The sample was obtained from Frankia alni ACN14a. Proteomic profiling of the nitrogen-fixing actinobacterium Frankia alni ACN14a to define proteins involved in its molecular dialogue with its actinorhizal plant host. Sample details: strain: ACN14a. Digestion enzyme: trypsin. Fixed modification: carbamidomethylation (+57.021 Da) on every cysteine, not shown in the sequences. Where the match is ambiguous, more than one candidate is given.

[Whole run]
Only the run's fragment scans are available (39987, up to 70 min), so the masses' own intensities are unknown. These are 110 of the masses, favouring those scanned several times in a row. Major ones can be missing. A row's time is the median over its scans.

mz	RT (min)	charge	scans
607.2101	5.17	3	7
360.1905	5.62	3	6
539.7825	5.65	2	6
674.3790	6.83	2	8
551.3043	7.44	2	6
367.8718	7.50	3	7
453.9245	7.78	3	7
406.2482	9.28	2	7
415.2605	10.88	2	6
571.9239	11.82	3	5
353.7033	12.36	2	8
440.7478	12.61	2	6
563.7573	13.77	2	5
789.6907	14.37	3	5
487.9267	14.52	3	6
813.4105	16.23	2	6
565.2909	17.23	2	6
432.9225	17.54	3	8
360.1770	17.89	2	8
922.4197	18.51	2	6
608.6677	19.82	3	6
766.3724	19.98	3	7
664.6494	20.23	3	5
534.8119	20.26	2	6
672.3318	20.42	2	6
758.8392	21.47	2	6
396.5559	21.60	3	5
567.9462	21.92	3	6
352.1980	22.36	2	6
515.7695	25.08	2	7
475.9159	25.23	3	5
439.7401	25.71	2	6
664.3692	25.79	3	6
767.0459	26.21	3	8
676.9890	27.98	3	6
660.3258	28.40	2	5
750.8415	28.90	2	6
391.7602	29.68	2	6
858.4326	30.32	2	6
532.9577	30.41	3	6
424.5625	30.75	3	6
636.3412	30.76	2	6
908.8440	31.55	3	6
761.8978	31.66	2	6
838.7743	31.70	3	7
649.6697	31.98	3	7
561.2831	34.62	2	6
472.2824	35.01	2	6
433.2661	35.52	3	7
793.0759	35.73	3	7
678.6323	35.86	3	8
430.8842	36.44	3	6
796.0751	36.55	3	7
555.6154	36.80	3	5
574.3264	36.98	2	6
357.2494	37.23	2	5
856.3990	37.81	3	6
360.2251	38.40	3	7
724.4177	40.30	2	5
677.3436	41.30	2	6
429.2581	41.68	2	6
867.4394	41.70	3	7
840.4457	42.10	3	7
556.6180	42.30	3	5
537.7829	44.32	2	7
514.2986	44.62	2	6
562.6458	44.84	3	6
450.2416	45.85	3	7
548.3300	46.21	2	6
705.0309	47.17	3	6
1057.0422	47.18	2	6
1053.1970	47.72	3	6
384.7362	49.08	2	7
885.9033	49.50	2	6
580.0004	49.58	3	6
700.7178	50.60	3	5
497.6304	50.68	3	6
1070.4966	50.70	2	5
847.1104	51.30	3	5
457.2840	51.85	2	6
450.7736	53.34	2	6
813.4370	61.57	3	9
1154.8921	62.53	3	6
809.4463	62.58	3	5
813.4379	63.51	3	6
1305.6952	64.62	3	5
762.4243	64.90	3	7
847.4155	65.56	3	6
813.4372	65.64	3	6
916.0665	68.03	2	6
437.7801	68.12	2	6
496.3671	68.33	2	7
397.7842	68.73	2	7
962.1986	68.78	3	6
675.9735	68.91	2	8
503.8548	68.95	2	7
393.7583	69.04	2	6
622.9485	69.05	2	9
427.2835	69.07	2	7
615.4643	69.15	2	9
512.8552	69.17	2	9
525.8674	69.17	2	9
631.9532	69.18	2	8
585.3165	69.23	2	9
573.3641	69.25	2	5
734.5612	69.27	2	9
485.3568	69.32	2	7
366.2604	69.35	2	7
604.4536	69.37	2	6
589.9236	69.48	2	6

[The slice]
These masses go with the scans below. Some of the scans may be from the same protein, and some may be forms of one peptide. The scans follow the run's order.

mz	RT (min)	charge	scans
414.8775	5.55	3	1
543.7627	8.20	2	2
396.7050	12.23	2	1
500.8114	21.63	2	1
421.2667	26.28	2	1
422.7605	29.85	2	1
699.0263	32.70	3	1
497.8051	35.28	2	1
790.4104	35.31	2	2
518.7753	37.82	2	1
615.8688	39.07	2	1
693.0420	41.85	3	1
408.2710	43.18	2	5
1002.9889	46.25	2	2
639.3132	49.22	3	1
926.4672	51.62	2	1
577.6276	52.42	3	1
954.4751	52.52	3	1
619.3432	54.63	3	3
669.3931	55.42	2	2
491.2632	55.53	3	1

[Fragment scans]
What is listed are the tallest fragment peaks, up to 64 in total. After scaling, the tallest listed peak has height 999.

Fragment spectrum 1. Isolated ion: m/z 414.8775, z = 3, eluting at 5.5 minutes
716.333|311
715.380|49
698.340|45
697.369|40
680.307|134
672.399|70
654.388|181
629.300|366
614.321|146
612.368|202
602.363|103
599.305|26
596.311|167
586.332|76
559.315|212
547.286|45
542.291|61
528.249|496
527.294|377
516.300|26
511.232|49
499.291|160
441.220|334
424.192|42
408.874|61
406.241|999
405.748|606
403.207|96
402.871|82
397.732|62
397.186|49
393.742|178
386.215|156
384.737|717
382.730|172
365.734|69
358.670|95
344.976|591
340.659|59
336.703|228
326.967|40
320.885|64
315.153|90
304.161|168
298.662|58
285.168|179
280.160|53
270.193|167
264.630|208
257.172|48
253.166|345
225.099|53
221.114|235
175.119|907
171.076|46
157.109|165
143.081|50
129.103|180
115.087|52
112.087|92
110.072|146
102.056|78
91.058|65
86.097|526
Peak annotations:
175.119 y1
304.161 y2
441.220 y3
221.114 y3++
528.249 y4
264.630 y4++
629.300 y5
315.153 y5++
716.333 y6
358.670 y6++
285.168 b3
527.294 b5
614.321 b6
715.380 b7
157.109 y1-H2O
424.192 y3-NH3
397.186 b4-NH3
596.311 b6-H2O
298.662 b6-H2O++
697.369 b7-H2O
698.340 b7-NH3
257.172 a3
586.332 a6
408.874 prec-H2O+++
225.099 int(SH)
86.097 immonium L/I
102.056 immonium E
110.072 immonium H
112.087 immonium R-NH3
Possible identities: {"RGAELSTSHER": "confident, 99%"}

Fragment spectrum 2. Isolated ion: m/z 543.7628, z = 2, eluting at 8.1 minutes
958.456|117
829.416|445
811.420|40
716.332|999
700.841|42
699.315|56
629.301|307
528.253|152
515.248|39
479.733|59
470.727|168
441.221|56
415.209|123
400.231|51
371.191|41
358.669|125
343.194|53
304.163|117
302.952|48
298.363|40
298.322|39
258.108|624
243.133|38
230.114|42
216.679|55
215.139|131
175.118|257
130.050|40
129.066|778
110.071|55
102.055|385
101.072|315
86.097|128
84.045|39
Against scan 1, this peptide measures about 156.10 Da lighter. The peaks in common include that scan's y1, y2, y3, y4, y5, y6 and y6++. Moved by the same mass: that scan's b3 to 129.066 (b2 here), b5 to 371.191 (b4 here).
Peak annotations:
175.118 y1
304.163 y2
441.221 y3
528.253 y4
629.301 y5
716.332 y6
358.669 y6++
829.416 y7
415.209 y7++
958.456 y8
479.733 y8++
515.248 y9++
129.066 b2
258.108 b3
371.191 b4
470.727 y8-H2O++
101.072 a2
230.114 a3
215.139 int(EL-CO)
243.133 int(EL)
84.045 immonium E-H2O
86.097 immonium L/I
102.055 immonium E
110.071 immonium H
Possible identities: {"GAELSTSHER": "confident, 99%"}

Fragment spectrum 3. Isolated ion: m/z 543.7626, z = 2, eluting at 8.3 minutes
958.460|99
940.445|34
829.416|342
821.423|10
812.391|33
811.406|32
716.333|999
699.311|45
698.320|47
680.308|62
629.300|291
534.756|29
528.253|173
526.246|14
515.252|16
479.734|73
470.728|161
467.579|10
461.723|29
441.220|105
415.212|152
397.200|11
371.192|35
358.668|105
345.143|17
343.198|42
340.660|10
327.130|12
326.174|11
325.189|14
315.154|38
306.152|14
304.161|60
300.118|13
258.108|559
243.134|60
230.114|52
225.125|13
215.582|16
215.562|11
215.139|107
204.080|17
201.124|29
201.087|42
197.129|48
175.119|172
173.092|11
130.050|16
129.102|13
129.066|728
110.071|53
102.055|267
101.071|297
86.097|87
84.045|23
The same precursor as scan 2 and at about the same time. Recurring here: scan 2's y5, y6, y6++, y7, y7++, y8, y8++ and y9++.
Peak annotations:
175.119 y1
304.161 y2
441.220 y3
528.253 y4
629.300 y5
315.154 y5++
716.333 y6
358.668 y6++
829.416 y7
415.212 y7++
958.460 y8
479.734 y8++
515.252 y9++
129.066 b2
258.108 b3
371.192 b4
306.152 y5-H2O++
698.320 y6-H2O
699.311 y6-NH3
811.406 y7-H2O
812.391 y7-NH3
940.445 y8-H2O
470.728 y8-H2O++
101.071 a2
230.114 a3
343.198 a4
534.756 prec-H2O++
173.092 int(AE-CO)
201.087 int(AE)
201.124 int(LS)
215.139 int(EL-CO)
225.125 int(EL-H2O)
243.134 int(EL)
84.045 immonium E-H2O
86.097 immonium L/I
102.055 immonium E
110.071 immonium H
Possible identities: {"GAELSTSHER": "confident, 99%"}

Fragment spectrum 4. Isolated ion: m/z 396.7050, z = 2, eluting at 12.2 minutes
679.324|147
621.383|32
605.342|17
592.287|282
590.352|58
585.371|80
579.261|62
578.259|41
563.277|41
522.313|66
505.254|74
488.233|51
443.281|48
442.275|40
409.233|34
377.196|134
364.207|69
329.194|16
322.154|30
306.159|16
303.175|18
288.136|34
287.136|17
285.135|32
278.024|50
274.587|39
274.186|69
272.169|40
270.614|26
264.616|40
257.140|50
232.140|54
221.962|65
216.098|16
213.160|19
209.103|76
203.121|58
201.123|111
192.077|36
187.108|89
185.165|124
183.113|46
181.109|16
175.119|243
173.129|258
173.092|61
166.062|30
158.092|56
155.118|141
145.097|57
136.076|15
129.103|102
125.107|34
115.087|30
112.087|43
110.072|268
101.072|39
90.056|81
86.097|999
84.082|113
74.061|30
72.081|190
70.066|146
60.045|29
Peak annotations:
175.119 y1
306.159 y2
377.196 y3
505.254 y4
592.287 y5
679.324 y6
201.123 b2
158.092 y1-NH3
488.233 y4-NH3
288.136 y5-NH3++
183.113 b2-H2O
173.129 a2
216.098 int(SQ)
287.136 int(SQA)
60.045 immonium S
86.097 immonium L/I
101.072 immonium Q
112.087 immonium R-NH3
Possible identities: {"LSSQAMR": "confident, 99%"}

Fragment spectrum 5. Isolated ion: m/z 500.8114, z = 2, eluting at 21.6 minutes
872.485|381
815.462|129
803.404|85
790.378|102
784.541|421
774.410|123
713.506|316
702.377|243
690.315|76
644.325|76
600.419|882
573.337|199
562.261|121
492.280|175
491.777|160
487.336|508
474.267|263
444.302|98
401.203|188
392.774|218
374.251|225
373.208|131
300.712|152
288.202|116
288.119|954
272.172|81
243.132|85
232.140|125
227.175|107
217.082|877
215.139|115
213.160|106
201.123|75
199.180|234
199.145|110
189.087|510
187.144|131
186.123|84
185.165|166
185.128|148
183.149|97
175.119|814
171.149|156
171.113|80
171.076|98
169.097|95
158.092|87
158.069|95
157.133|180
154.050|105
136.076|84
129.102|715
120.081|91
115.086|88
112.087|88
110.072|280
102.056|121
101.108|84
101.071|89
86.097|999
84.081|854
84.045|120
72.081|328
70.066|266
Peak annotations:
175.119 y1
374.251 y3
487.336 y4
600.419 y5
300.712 y5++
713.506 y6
784.541 y7
392.774 y7++
217.082 b2
288.119 b3
401.203 b4
158.092 y1-NH3
189.087 a2
373.208 a4
157.133 int(AI-CO)
185.128 int(AI)
199.180 int(II-CO)
227.175 int(II)
84.045 immonium E-H2O
84.081 immonium K-NH3
86.097 immonium L/I
101.108 immonium K
102.056 immonium E
112.087 immonium R-NH3
Possible identities: {"SEAIIIAKR": "confident, 99%"}
Probable second peptide in the scan: KGIEVAVER/2 at m/z 500.79, with b2 186.123, y4 474.267, y5 573.337, y6 702.377, y7 815.462, y8 872.485

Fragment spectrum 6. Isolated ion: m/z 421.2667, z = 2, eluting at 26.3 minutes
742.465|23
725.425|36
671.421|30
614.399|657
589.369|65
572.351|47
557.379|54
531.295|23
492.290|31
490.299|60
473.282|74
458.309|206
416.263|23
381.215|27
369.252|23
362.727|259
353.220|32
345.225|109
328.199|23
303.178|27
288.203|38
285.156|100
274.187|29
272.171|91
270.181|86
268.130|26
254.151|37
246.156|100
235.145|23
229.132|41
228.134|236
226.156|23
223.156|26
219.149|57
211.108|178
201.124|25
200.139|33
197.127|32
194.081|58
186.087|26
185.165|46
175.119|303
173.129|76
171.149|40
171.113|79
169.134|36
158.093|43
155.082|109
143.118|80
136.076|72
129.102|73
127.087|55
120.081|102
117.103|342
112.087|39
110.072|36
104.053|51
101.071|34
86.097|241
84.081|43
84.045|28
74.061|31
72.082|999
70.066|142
Peak annotations:
175.119 y1
246.156 y2
345.225 y3
458.309 y4
557.379 y5
614.399 y6
742.465 y7
228.134 b2
285.156 b3
158.093 y1-NH3
229.132 y2-NH3
328.199 y3-NH3
725.425 y7-NH3
211.108 b2-NH3
268.130 b3-NH3
200.139 a2
143.118 int(VA-CO)
171.113 int(VA)
186.087 int(QG)
270.181 int(GVL)
369.252 int(GVLV)
72.082 immonium V
84.045 immonium Q-NH3
86.097 immonium L/I
101.071 immonium Q
112.087 immonium R-NH3
Possible identities: {"VQGVLVAR": "confident, 99%"}
Probable second peptide in the scan: GPVVLTTR/2 at m/z 421.76, with b2 155.082, b3 254.151, b4 353.220, y4 490.299, y5 589.369

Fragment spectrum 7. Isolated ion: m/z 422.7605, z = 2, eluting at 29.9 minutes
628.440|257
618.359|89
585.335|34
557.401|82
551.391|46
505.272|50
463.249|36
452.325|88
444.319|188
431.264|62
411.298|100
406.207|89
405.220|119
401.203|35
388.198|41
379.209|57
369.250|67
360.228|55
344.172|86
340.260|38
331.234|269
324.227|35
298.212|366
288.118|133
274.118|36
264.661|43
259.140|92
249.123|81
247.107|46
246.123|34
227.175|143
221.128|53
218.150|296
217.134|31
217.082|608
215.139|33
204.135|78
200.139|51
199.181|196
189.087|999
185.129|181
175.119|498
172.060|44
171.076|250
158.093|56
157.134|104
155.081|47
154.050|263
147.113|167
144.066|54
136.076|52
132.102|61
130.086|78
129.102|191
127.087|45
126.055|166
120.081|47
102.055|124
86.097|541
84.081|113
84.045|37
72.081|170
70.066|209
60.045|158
Compared with scan 5, this peptide measures about 156.10 Da lighter. The peaks in common include that scan's b2, b3 and b4. Shifted by that mass: scan 5's y3 to 218.150 (y2 here), y4 to 331.234 (y3 here), y5 to 444.319 (y4 here), y6 to 557.401 (y5 here), y7 to 628.440 (y6 here).
Peak annotations:
147.113 y1
218.150 y2
331.234 y3
444.319 y4
557.401 y5
628.440 y6
217.082 b2
288.118 b3
401.203 b4
129.102 y1-H2O
130.086 y1-NH3
200.139 y2-H2O
60.045 a1
189.087 a2
157.134 int(AI-CO)
185.129 int(AI)
199.181 int(II-CO)
227.175 int(II)
298.212 int(AII)
340.260 int(III)
411.298 int(AIII)
84.045 immonium E-H2O
84.081 immonium K-NH3
86.097 immonium L/I
102.055 immonium E
Possible identities: {"SEAIIIAK": "confident, 99%"}
Probable second peptide in the scan: KPLLVEGPAGVGK/3 at m/z 422.26, with y2 204.135, y5 431.264, b4 452.325, b5 551.391, y7 585.335

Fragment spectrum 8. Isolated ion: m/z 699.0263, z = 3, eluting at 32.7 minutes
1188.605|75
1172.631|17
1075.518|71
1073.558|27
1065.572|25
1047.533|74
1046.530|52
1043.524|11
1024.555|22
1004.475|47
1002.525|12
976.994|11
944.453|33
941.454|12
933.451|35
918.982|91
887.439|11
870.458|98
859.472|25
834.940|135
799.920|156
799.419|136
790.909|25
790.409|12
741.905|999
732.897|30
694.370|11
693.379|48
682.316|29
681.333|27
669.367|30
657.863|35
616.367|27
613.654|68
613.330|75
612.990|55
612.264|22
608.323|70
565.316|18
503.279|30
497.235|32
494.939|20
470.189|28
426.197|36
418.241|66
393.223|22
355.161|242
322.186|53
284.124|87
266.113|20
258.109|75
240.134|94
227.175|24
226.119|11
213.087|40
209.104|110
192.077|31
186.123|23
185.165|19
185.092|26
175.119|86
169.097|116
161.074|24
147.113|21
Peak annotations:
175.119 y1
418.241 y4
608.323 y12++
657.863 y13++
693.379 y14++
741.905 y15++
799.419 y16++
834.940 y17++
870.458 y18++
918.982 y19++
612.990 y19+++
258.109 b3
355.161 b4
426.197 b5
497.235 b6
612.264 b7
1024.555 y10-NH3
732.897 y15-H2O++
790.409 y16-H2O++
790.909 y16-NH3++
1047.533 prec++
169.097 int(PA)
185.092 int(SP)
213.087 int(DP)
240.134 int(PAA)
284.124 int(ADP)
613.330 y19+++ 13C
799.920 y16++ 13C
Possible identities: {"AADPAADPAVSSPAALRDTAAR picked at isotope +1": "fairly confident, 90%"}

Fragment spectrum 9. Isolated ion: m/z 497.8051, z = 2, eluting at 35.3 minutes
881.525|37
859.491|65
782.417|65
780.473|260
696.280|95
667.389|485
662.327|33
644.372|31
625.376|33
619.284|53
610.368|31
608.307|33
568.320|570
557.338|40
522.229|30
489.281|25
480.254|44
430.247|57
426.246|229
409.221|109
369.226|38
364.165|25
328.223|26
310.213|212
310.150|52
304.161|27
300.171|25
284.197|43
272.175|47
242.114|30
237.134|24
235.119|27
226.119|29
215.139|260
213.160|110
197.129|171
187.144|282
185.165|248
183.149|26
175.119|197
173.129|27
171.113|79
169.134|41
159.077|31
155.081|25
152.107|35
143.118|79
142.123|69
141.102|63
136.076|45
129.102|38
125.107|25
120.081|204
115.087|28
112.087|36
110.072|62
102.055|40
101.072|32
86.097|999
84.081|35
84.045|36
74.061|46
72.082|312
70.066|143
Peak annotations:
175.119 y1
272.175 y2
426.246 y4
568.320 y6
667.389 y7
780.473 y8
881.525 y9
215.139 b2
328.223 b3
409.221 y4-NH3
480.254 y5-NH3
197.129 b2-H2O
310.213 b3-H2O
187.144 a2
143.118 int(VA-CO)
155.081 int(PG)
171.113 int(VA)
185.165 int(IV-CO)
213.160 int(IV)
226.119 int(APG)
284.197 int(IVA)
70.066 immonium P
72.082 immonium V
74.061 immonium T
86.097 immonium L/I
112.087 immonium R-NH3
Possible identities: {"LTIVAAPGPR": "confident, 99%"}

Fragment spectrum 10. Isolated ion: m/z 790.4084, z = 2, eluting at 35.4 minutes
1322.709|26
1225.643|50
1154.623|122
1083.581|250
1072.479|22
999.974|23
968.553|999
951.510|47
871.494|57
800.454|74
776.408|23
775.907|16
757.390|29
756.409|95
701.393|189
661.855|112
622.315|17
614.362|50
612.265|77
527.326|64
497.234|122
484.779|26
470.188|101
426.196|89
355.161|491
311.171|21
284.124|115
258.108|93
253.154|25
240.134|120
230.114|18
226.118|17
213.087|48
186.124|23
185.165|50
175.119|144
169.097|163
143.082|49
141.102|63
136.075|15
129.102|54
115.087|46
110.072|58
Peak annotations:
175.119 y1
527.326 y5
614.362 y6
701.393 y7
800.454 y8
871.494 y9
968.553 y10
484.779 y10++
1083.581 y11
1154.623 y12
1225.643 y13
1322.709 y14
661.855 y14++
143.082 b2
258.108 b3
355.161 b4
426.196 b5
497.234 b6
612.265 b7
951.510 y10-NH3
115.087 a2
230.114 a3
141.102 int(PA-CO)
169.097 int(PA)
213.087 int(DP)
240.134 int(PAA)
284.124 int(ADP)
Possible identities: {"AADPAADPAVSSPAALR": "confident, 99%"}

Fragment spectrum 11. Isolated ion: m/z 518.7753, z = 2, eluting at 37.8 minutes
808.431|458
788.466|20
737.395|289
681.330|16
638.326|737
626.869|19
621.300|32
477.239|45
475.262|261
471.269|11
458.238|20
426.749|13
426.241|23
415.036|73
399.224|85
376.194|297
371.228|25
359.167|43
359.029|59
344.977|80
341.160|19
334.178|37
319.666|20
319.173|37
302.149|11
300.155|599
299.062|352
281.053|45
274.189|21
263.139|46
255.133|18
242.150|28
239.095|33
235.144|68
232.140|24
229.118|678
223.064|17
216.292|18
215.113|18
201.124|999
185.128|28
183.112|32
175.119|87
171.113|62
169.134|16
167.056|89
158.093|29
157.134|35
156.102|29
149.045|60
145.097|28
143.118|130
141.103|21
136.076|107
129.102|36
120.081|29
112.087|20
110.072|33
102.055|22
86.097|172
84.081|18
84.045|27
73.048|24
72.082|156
Peak annotations:
175.119 y1
232.140 y2
319.173 y3
376.194 y4
475.262 y5
638.326 y6
319.666 y6++
737.395 y7
808.431 y8
229.118 b2
300.155 b3
399.224 b4
158.093 y1-NH3
215.113 y2-NH3
302.149 y3-NH3
359.167 y4-NH3
458.238 y5-NH3
621.300 y6-NH3
201.124 a2
371.228 a4
143.118 int(AV-CO)
157.134 int(IA-CO)
171.113 int(AV)
185.128 int(IA)
235.144 int(VY-CO)
263.139 int(VY)
334.178 int(AVY)
72.082 immonium V
86.097 immonium L/I
112.087 immonium R-NH3
136.076 immonium Y
Possible identities: {"DIAVYVGSGR": "confident, 99%"}

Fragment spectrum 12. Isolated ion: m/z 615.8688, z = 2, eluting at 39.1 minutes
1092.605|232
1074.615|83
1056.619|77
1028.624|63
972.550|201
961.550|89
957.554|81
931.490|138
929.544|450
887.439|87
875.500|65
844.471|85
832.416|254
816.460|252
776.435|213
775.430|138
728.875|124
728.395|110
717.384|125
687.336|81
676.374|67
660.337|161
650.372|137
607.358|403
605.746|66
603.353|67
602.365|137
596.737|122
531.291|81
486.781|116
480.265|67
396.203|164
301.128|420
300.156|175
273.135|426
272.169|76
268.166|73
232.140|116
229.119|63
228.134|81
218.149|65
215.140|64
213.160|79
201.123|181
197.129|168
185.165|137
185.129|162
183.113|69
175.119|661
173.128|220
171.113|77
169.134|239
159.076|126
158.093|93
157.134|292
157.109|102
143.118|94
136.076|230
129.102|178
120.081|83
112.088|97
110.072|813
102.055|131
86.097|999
Peak annotations:
175.119 y1
961.550 y9
1074.615 y10
676.374 b6
844.471 b8
957.554 b9
1056.619 b10
157.109 y1-H2O
158.093 y1-NH3
1028.624 a10
607.358 prec-NH3++
86.097 immonium L/I
112.088 immonium R-NH3
120.081 immonium F
Possible identities: {"RIATSFPALVR": "confident, 99%"}

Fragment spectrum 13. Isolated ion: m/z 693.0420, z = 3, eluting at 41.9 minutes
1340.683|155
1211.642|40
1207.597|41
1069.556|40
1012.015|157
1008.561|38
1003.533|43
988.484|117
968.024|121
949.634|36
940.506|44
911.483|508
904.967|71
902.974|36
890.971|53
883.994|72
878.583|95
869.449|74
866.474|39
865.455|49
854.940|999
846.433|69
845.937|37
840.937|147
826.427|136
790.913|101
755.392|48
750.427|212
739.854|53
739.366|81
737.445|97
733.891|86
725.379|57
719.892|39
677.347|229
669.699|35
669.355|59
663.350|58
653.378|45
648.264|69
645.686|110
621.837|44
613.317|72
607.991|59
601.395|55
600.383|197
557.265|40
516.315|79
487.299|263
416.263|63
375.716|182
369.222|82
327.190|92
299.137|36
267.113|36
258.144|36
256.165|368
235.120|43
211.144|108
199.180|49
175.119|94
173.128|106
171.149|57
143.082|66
Peak annotations:
175.119 y1
416.263 y4
487.299 y5
600.383 y6
737.445 y7
369.222 y7++
866.474 y8
1008.561 y10
755.392 y14++
790.913 y15++
826.427 y16++
854.940 y17++
911.483 y18++
607.991 y18+++
968.024 y19++
645.686 y19+++
1003.533 y20++
143.082 b2
256.165 b3
1069.556 b11
1211.642 b13
1340.683 b14
739.366 b15++
845.937 y17-H2O++
846.433 y17-NH3++
902.974 y18-NH3++
Possible identities: {"AALLGAASREEAAEHLAALGR": "confident, 99%"}

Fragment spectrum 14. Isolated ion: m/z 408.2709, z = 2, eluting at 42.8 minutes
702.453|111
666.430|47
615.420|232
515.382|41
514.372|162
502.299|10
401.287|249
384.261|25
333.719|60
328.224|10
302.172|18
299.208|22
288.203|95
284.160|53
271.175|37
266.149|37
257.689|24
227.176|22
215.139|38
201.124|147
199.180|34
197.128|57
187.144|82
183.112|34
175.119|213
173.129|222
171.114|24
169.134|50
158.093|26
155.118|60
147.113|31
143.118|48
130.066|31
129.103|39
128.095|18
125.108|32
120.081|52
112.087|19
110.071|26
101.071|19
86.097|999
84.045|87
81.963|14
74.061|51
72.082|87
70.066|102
Peak annotations:
175.119 y1
288.203 y2
401.287 y3
514.372 y4
257.689 y4++
615.420 y5
702.453 y6
201.124 b2
302.172 b3
158.093 y1-NH3
271.175 y2-NH3
384.261 y3-NH3
299.208 y5-H2O++
183.112 b2-H2O
284.160 b3-H2O
173.129 a2
187.144 int(TL-CO)
197.128 int(TL-H2O)
199.180 int(LL-CO)
215.139 int(TL)
227.176 int(LL)
328.224 int(TLL)
74.061 immonium T
86.097 immonium L/I
112.087 immonium R-NH3
Possible identities: {"LSTLLLR": "confident, 99%"}

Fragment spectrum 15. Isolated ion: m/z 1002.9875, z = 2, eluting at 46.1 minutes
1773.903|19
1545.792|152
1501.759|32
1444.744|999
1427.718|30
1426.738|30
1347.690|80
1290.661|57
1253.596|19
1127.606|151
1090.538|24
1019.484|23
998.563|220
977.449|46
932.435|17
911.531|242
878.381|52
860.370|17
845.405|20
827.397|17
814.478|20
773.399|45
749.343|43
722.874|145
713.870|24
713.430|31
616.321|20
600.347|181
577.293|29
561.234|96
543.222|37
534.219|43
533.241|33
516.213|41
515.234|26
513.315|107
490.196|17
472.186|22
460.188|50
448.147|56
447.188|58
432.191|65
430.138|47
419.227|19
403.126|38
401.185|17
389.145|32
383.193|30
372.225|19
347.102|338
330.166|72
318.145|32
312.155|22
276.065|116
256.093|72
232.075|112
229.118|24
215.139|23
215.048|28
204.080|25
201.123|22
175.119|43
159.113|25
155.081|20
Peak annotations:
175.119 y1
513.315 y4
600.347 y5
713.430 y6
814.478 y7
911.531 y8
998.563 y9
1127.606 y10
1290.661 y11
1347.690 y12
1444.744 y13
722.874 y13++
1545.792 y14
773.399 y14++
1773.903 y16
232.075 b2
347.102 b3
460.188 b4
561.234 b5
1426.738 y13-H2O
1427.718 y13-NH3
713.870 y13-H2O++
543.222 b5-H2O
204.080 a2
432.191 a4
533.241 a5
155.081 int(PG)
201.123 int(IS)
215.139 int(IT)
229.118 int(DI)
276.065 int(CD)
312.155 int(DIT-H2O)
318.145 int(PGY)
330.166 int(DIT)
447.188 int(PGYE)
490.196 int(CDIT)
534.219 int(PGYES)
Possible identities: {"ACDITPGYESPTISPLQR": "confident, 99%"}
Probable second peptide in the scan: LADCQYTDPERCELYIVEGDSAGGSAK/3 at m/z 1002.12, with y5 419.227, y7 577.293, y9 749.343, y10 878.381, y11 977.449, y12 1090.538, y13 1253.596

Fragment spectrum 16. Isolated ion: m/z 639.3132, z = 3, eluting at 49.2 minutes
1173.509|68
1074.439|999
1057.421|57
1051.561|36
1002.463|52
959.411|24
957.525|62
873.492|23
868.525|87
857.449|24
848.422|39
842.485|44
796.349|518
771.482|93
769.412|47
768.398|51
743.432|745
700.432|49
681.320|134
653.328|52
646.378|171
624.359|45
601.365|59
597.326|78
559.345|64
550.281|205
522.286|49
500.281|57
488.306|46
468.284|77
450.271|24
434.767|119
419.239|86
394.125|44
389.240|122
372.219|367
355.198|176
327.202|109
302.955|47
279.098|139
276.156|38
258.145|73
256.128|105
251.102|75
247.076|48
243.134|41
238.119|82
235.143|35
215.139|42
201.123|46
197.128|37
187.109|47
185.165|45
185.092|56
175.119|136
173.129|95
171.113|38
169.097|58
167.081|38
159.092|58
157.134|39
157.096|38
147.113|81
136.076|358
Peak annotations:
147.113 y1
276.156 y2
389.240 y3
488.306 y4
559.345 y5
646.378 y6
743.432 y7
372.219 y7++
957.525 y9
419.239 b3
550.281 b4
681.320 b5
796.349 b6
959.411 b7
1074.439 b8
1173.509 b9
258.145 y2-H2O
1057.421 b8-NH3
522.286 a4
653.328 a5
157.096 int(PS-CO)
167.081 int(PS-H2O)
171.113 int(AV)
185.092 int(PS)
197.128 int(VP)
215.139 int(LE-CO)
238.119 int(PSA-H2O)
243.134 int(LE)
247.076 int(MD)
251.102 int(DY-CO)
256.128 int(PSA)
279.098 int(DY)
355.198 int(VPSA)
394.125 int(DYD)
468.284 int(PSAVL)
597.326 int(PSAVLE)
136.076 immonium Y
Possible identities: {"RYVMMDYDVPSAVLEK": "confident, 99%"}

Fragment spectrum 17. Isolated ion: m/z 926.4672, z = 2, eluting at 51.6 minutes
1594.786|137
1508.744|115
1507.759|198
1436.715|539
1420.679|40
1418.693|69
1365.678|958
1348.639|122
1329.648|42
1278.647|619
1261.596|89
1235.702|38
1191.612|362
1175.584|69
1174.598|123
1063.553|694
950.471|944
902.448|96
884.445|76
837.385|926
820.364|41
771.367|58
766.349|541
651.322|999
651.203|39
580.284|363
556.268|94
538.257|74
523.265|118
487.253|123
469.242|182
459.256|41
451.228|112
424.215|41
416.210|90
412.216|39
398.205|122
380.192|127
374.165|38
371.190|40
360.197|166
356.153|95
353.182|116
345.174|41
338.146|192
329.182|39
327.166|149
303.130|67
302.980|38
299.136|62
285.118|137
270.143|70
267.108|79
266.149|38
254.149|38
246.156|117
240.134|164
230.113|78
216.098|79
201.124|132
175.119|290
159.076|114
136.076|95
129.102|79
Peak annotations:
175.119 y1
246.156 y2
360.197 y3
523.265 y4
580.284 y5
651.322 y6
766.349 y7
837.385 y8
950.471 y9
1063.553 y10
1191.612 y11
1278.647 y12
1365.678 y13
1436.715 y14
1507.759 y15
1594.786 y16
345.174 b4
416.210 b5
487.253 b6
820.364 y8-NH3
1418.693 y14-H2O
240.134 b3-H2O
327.166 b4-H2O
398.205 b5-H2O
469.242 b6-H2O
556.268 b7-H2O
771.367 b9-H2O
884.445 b10-H2O
459.256 a6
159.076 int(SA)
201.124 int(SL)
216.098 int(SQ)
230.113 int(SAA)
285.118 int(SSQ-H2O)
303.130 int(SSQ)
329.182 int(SQL)
371.190 int(LADA)
374.165 int(ASSQ)
136.076 immonium Y
Possible identities: {"GSLSAASSQLLADAGYNAR": "confident, 99%"}

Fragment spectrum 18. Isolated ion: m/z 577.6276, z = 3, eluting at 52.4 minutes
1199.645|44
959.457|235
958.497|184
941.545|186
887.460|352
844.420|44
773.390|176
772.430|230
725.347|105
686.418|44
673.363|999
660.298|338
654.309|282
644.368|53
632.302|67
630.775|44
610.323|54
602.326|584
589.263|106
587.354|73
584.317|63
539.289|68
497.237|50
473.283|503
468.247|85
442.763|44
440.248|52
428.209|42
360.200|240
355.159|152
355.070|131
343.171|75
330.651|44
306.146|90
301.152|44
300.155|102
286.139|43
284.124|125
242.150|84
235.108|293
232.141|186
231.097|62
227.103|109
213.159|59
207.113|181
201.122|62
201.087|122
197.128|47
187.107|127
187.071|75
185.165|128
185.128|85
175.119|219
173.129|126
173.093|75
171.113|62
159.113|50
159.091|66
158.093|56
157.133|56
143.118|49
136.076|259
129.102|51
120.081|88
Peak annotations:
175.119 y1
232.141 y2
360.200 y3
473.283 y4
602.326 y5
673.363 y6
772.430 y7
887.460 y8
958.497 y9
1199.645 y12
235.108 b2
306.146 b3
589.263 b6
660.298 b7
773.390 b8
844.420 b9
959.457 b10
158.093 y1-NH3
343.171 y3-NH3
584.317 y5-H2O
207.113 a2
632.302 a7
143.118 int(VA-CO)
157.133 int(AL-CO)
171.113 int(VA)
173.093 int(AE-CO)
185.128 int(AL)
187.071 int(EG)
201.087 int(AE)
227.103 int(PE)
242.150 int(LQ)
284.124 int(PEG)
286.139 int(ADV)
300.155 int(LAD)
355.159 int(APEG)
468.247 int(PEGAL)
136.076 immonium Y
Possible identities: {"YAAPEGALADVAELQGR": "confident, 99%"}

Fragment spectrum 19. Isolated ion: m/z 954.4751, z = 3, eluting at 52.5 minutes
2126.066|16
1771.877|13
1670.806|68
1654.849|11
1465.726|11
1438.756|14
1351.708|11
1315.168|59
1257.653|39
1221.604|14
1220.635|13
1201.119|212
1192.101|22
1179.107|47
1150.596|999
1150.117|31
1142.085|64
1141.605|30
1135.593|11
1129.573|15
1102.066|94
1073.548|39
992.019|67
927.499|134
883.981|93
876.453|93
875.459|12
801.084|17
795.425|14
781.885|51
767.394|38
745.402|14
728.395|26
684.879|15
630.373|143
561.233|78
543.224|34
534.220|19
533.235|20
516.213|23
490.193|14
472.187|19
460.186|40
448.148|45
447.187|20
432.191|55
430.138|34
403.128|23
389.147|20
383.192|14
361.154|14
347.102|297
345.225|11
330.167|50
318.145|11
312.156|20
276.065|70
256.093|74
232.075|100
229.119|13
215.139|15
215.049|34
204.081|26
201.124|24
Peak annotations:
345.225 y3
630.373 y5
745.402 y6
684.879 y11++
728.395 y12++
883.981 y15++
927.499 y16++
992.019 y17++
1073.548 y18++
1102.066 y19++
1150.596 y20++
1201.119 y21++
1257.653 y22++
1315.168 y23++
232.075 b2
347.102 b3
460.186 b4
561.233 b5
1351.708 y11-NH3
1438.756 y12-NH3
1142.085 y20-NH3++
1192.101 y21-H2O++
543.224 b5-H2O
204.081 a2
432.191 a4
201.124 int(IS)
215.139 int(IT)
229.119 int(DI)
276.065 int(CD)
312.156 int(DIT-H2O)
318.145 int(PGY)
330.167 int(DIT)
389.147 int(CDI)
447.187 int(PGYE)
534.220 int(PGYES)
Possible identities: {"ACDITPGYESPTISPLQREDWVAVR picked at isotope +1": "confident, 99%"}

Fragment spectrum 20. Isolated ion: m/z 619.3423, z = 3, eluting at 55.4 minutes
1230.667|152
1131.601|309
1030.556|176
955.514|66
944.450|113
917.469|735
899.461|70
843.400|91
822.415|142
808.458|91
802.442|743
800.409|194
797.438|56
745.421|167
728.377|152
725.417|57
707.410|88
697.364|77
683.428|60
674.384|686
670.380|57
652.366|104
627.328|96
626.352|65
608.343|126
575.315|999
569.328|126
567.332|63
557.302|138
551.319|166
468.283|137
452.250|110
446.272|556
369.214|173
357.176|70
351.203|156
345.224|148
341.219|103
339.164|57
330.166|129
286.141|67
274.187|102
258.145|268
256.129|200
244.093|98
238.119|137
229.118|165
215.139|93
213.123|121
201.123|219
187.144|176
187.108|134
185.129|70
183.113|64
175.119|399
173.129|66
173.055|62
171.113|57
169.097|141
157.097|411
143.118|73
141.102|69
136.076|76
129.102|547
Peak annotations:
175.119 y1
274.187 y2
345.224 y3
446.272 y4
575.315 y5
674.384 y6
745.421 y7
802.442 y8
917.469 y9
1030.556 y10
1131.601 y11
1230.667 y12
157.097 b2
258.145 b3
626.352 b7
725.417 b8
557.302 y5-H2O
899.461 y9-H2O
608.343 b7-H2O
707.410 b8-H2O
808.458 b9-H2O
129.102 a2
141.102 int(PA-CO)
143.118 int(AV-CO)
169.097 int(PA)
171.113 int(AV)
173.055 int(DG)
173.129 int(VT-CO)
183.113 int(VT-H2O)
187.144 int(TL-CO)
201.123 int(VT)
215.139 int(TL)
229.118 int(LD)
238.119 int(PAS-H2O)
244.093 int(DGA)
256.129 int(PAS)
286.141 int(LDG)
330.166 int(TLD)
357.176 int(TPAS)
369.214 int(VTPA)
468.283 int(PASIV)
569.328 int(PASIVT)
Possible identities: {"GVTPASIVTLDGAVETAVR": "confident, 99%"}

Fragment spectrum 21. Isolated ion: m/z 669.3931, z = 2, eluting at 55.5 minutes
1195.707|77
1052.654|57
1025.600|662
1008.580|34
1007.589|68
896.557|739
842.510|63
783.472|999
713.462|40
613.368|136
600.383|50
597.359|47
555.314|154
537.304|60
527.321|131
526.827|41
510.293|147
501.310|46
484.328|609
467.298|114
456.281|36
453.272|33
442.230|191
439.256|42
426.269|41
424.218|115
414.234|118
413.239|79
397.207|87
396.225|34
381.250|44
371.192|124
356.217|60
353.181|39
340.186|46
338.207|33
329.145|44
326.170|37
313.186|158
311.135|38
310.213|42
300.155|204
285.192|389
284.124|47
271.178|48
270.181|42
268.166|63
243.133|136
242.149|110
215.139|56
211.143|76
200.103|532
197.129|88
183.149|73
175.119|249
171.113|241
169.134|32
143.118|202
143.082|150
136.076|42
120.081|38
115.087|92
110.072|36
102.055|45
Peak annotations:
175.119 y1
484.328 y4
613.368 y5
783.472 y7
896.557 y8
1025.600 y9
1195.707 y11
143.082 b2
200.103 b3
313.186 b4
442.230 b5
555.314 b6
271.178 y2-NH3
467.298 y4-NH3
1007.589 y9-H2O
1008.580 y9-NH3
424.218 b5-H2O
537.304 b6-H2O
115.087 a2
285.192 a4
414.234 a5
527.321 a6
143.118 int(GL-CO)
169.134 int(PV-CO)
171.113 int(GL)
197.129 int(PV)
215.139 int(LE-CO)
242.149 int(AGL)
243.133 int(LE)
284.124 int(GEP)
300.155 int(GLE)
310.213 int(PVL)
326.170 int(EPV)
338.207 int(LEL-H2O)
356.217 int(LEL)
371.192 int(AGLE)
397.207 int(LGEP)
413.239 int(GLEL)
439.256 int(EPVL)
102.055 immonium E
Possible identities: {"AAGLELLGEPVLR": "confident, 99%"}

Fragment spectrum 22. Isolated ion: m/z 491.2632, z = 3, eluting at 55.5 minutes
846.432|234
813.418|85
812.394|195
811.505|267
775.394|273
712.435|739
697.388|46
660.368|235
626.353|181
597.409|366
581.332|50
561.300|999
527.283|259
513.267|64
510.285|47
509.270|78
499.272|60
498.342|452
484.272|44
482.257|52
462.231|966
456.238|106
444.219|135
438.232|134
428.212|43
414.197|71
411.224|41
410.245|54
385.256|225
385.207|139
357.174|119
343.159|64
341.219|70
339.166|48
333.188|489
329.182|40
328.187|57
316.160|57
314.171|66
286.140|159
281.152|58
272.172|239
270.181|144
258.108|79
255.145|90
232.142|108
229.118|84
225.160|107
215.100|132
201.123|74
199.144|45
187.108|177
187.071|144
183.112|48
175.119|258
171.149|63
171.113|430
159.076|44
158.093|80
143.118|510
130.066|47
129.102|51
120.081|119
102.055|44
Peak annotations:
175.119 y1
232.142 y2
333.188 y3
462.231 y4
561.300 y5
281.152 y5++
660.368 y6
775.394 y7
846.432 y8
171.113 b2
270.181 b3
341.219 b4
527.283 b6
626.353 b7
697.388 b8
158.093 y1-NH3
316.160 y3-NH3
444.219 y4-H2O
438.232 b5-H2O
509.270 b6-H2O
143.118 a2
159.076 int(TG)
171.149 int(VV-CO)
187.071 int(AD)
187.108 int(DV-CO)
199.144 int(VV)
201.123 int(VE-CO)
215.100 int(DV)
229.118 int(VE)
258.108 int(ADA)
286.140 int(VAD)
314.171 int(DVV)
328.187 int(VVE)
343.159 int(GVAD)
357.174 int(VADA)
102.055 immonium E
Possible identities: {"LGVADAVADVVETGR": "confident, 99%"}
Probable second peptide in the scan: GLVDVLIPR/2 at m/z 491.31, with y2 272.172, b4 385.207, y3 385.256, y4 498.342, y5 597.409, y6 712.435, y7 811.505

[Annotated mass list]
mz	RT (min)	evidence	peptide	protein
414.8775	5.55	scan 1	RGAELSTSHER	hisG
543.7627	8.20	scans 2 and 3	GAELSTSHER	hisG
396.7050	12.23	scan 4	LSSQAMR	Uncharacterized protein (Q0RHZ2)
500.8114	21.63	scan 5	SEAIIIAKR	hisG
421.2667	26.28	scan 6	VQGVLVAR	hisG
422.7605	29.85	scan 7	SEAIIIAK	hisG
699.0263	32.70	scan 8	AADPAADPAVSSPAALRDTAAR picked at isotope +1	Uncharacterized protein (Q0RHZ2)
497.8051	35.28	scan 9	LTIVAAPGPR	Uncharacterized protein (Q0RHZ2)
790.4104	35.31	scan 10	AADPAADPAVSSPAALR	Uncharacterized protein (Q0RHZ2)
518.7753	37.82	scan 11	DIAVYVGSGR	hisG
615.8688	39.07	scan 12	RIATSFPALVR	hisG
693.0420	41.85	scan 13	AALLGAASREEAAEHLAALGR	Uncharacterized protein (Q0RHZ2)
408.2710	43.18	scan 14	LSTLLLR	Uncharacterized protein (Q0RHZ2)
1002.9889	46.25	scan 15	ACDITPGYESPTISPLQR	hisG
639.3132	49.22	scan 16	RYVMMDYDVPSAVLEK	hisG
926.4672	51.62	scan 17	GSLSAASSQLLADAGYNAR	hisG
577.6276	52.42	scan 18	YAAPEGALADVAELQGR	hisG
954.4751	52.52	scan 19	ACDITPGYESPTISPLQREDWVAVR picked at isotope +1	hisG
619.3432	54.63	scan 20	GVTPASIVTLDGAVETAVR	hisG
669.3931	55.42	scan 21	AAGLELLGEPVLR	hisG
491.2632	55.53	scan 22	LGVADAVADVVETGR	hisG

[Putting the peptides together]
- Scans 1, 2, 3, 5, 6, 7, 11, 12, 15, 16, 17, 18, 19, 20, 21 and 22: 15 peptides of ATP phosphoribosyltransferase (hisG, Q0RBH3). These scans cover residues 12-30, 54-63, 96-123, 130-163, 167-198 and 203-251 of its 284 residues.
- Scans 4, 8, 9, 10, 13 and 14: 6 peptides of Uncharacterized protein (FRAAL4239, Q0RHZ2). These scans cover residues 35-41, 65-96, 145-165 and 205-211 of its 217 residues.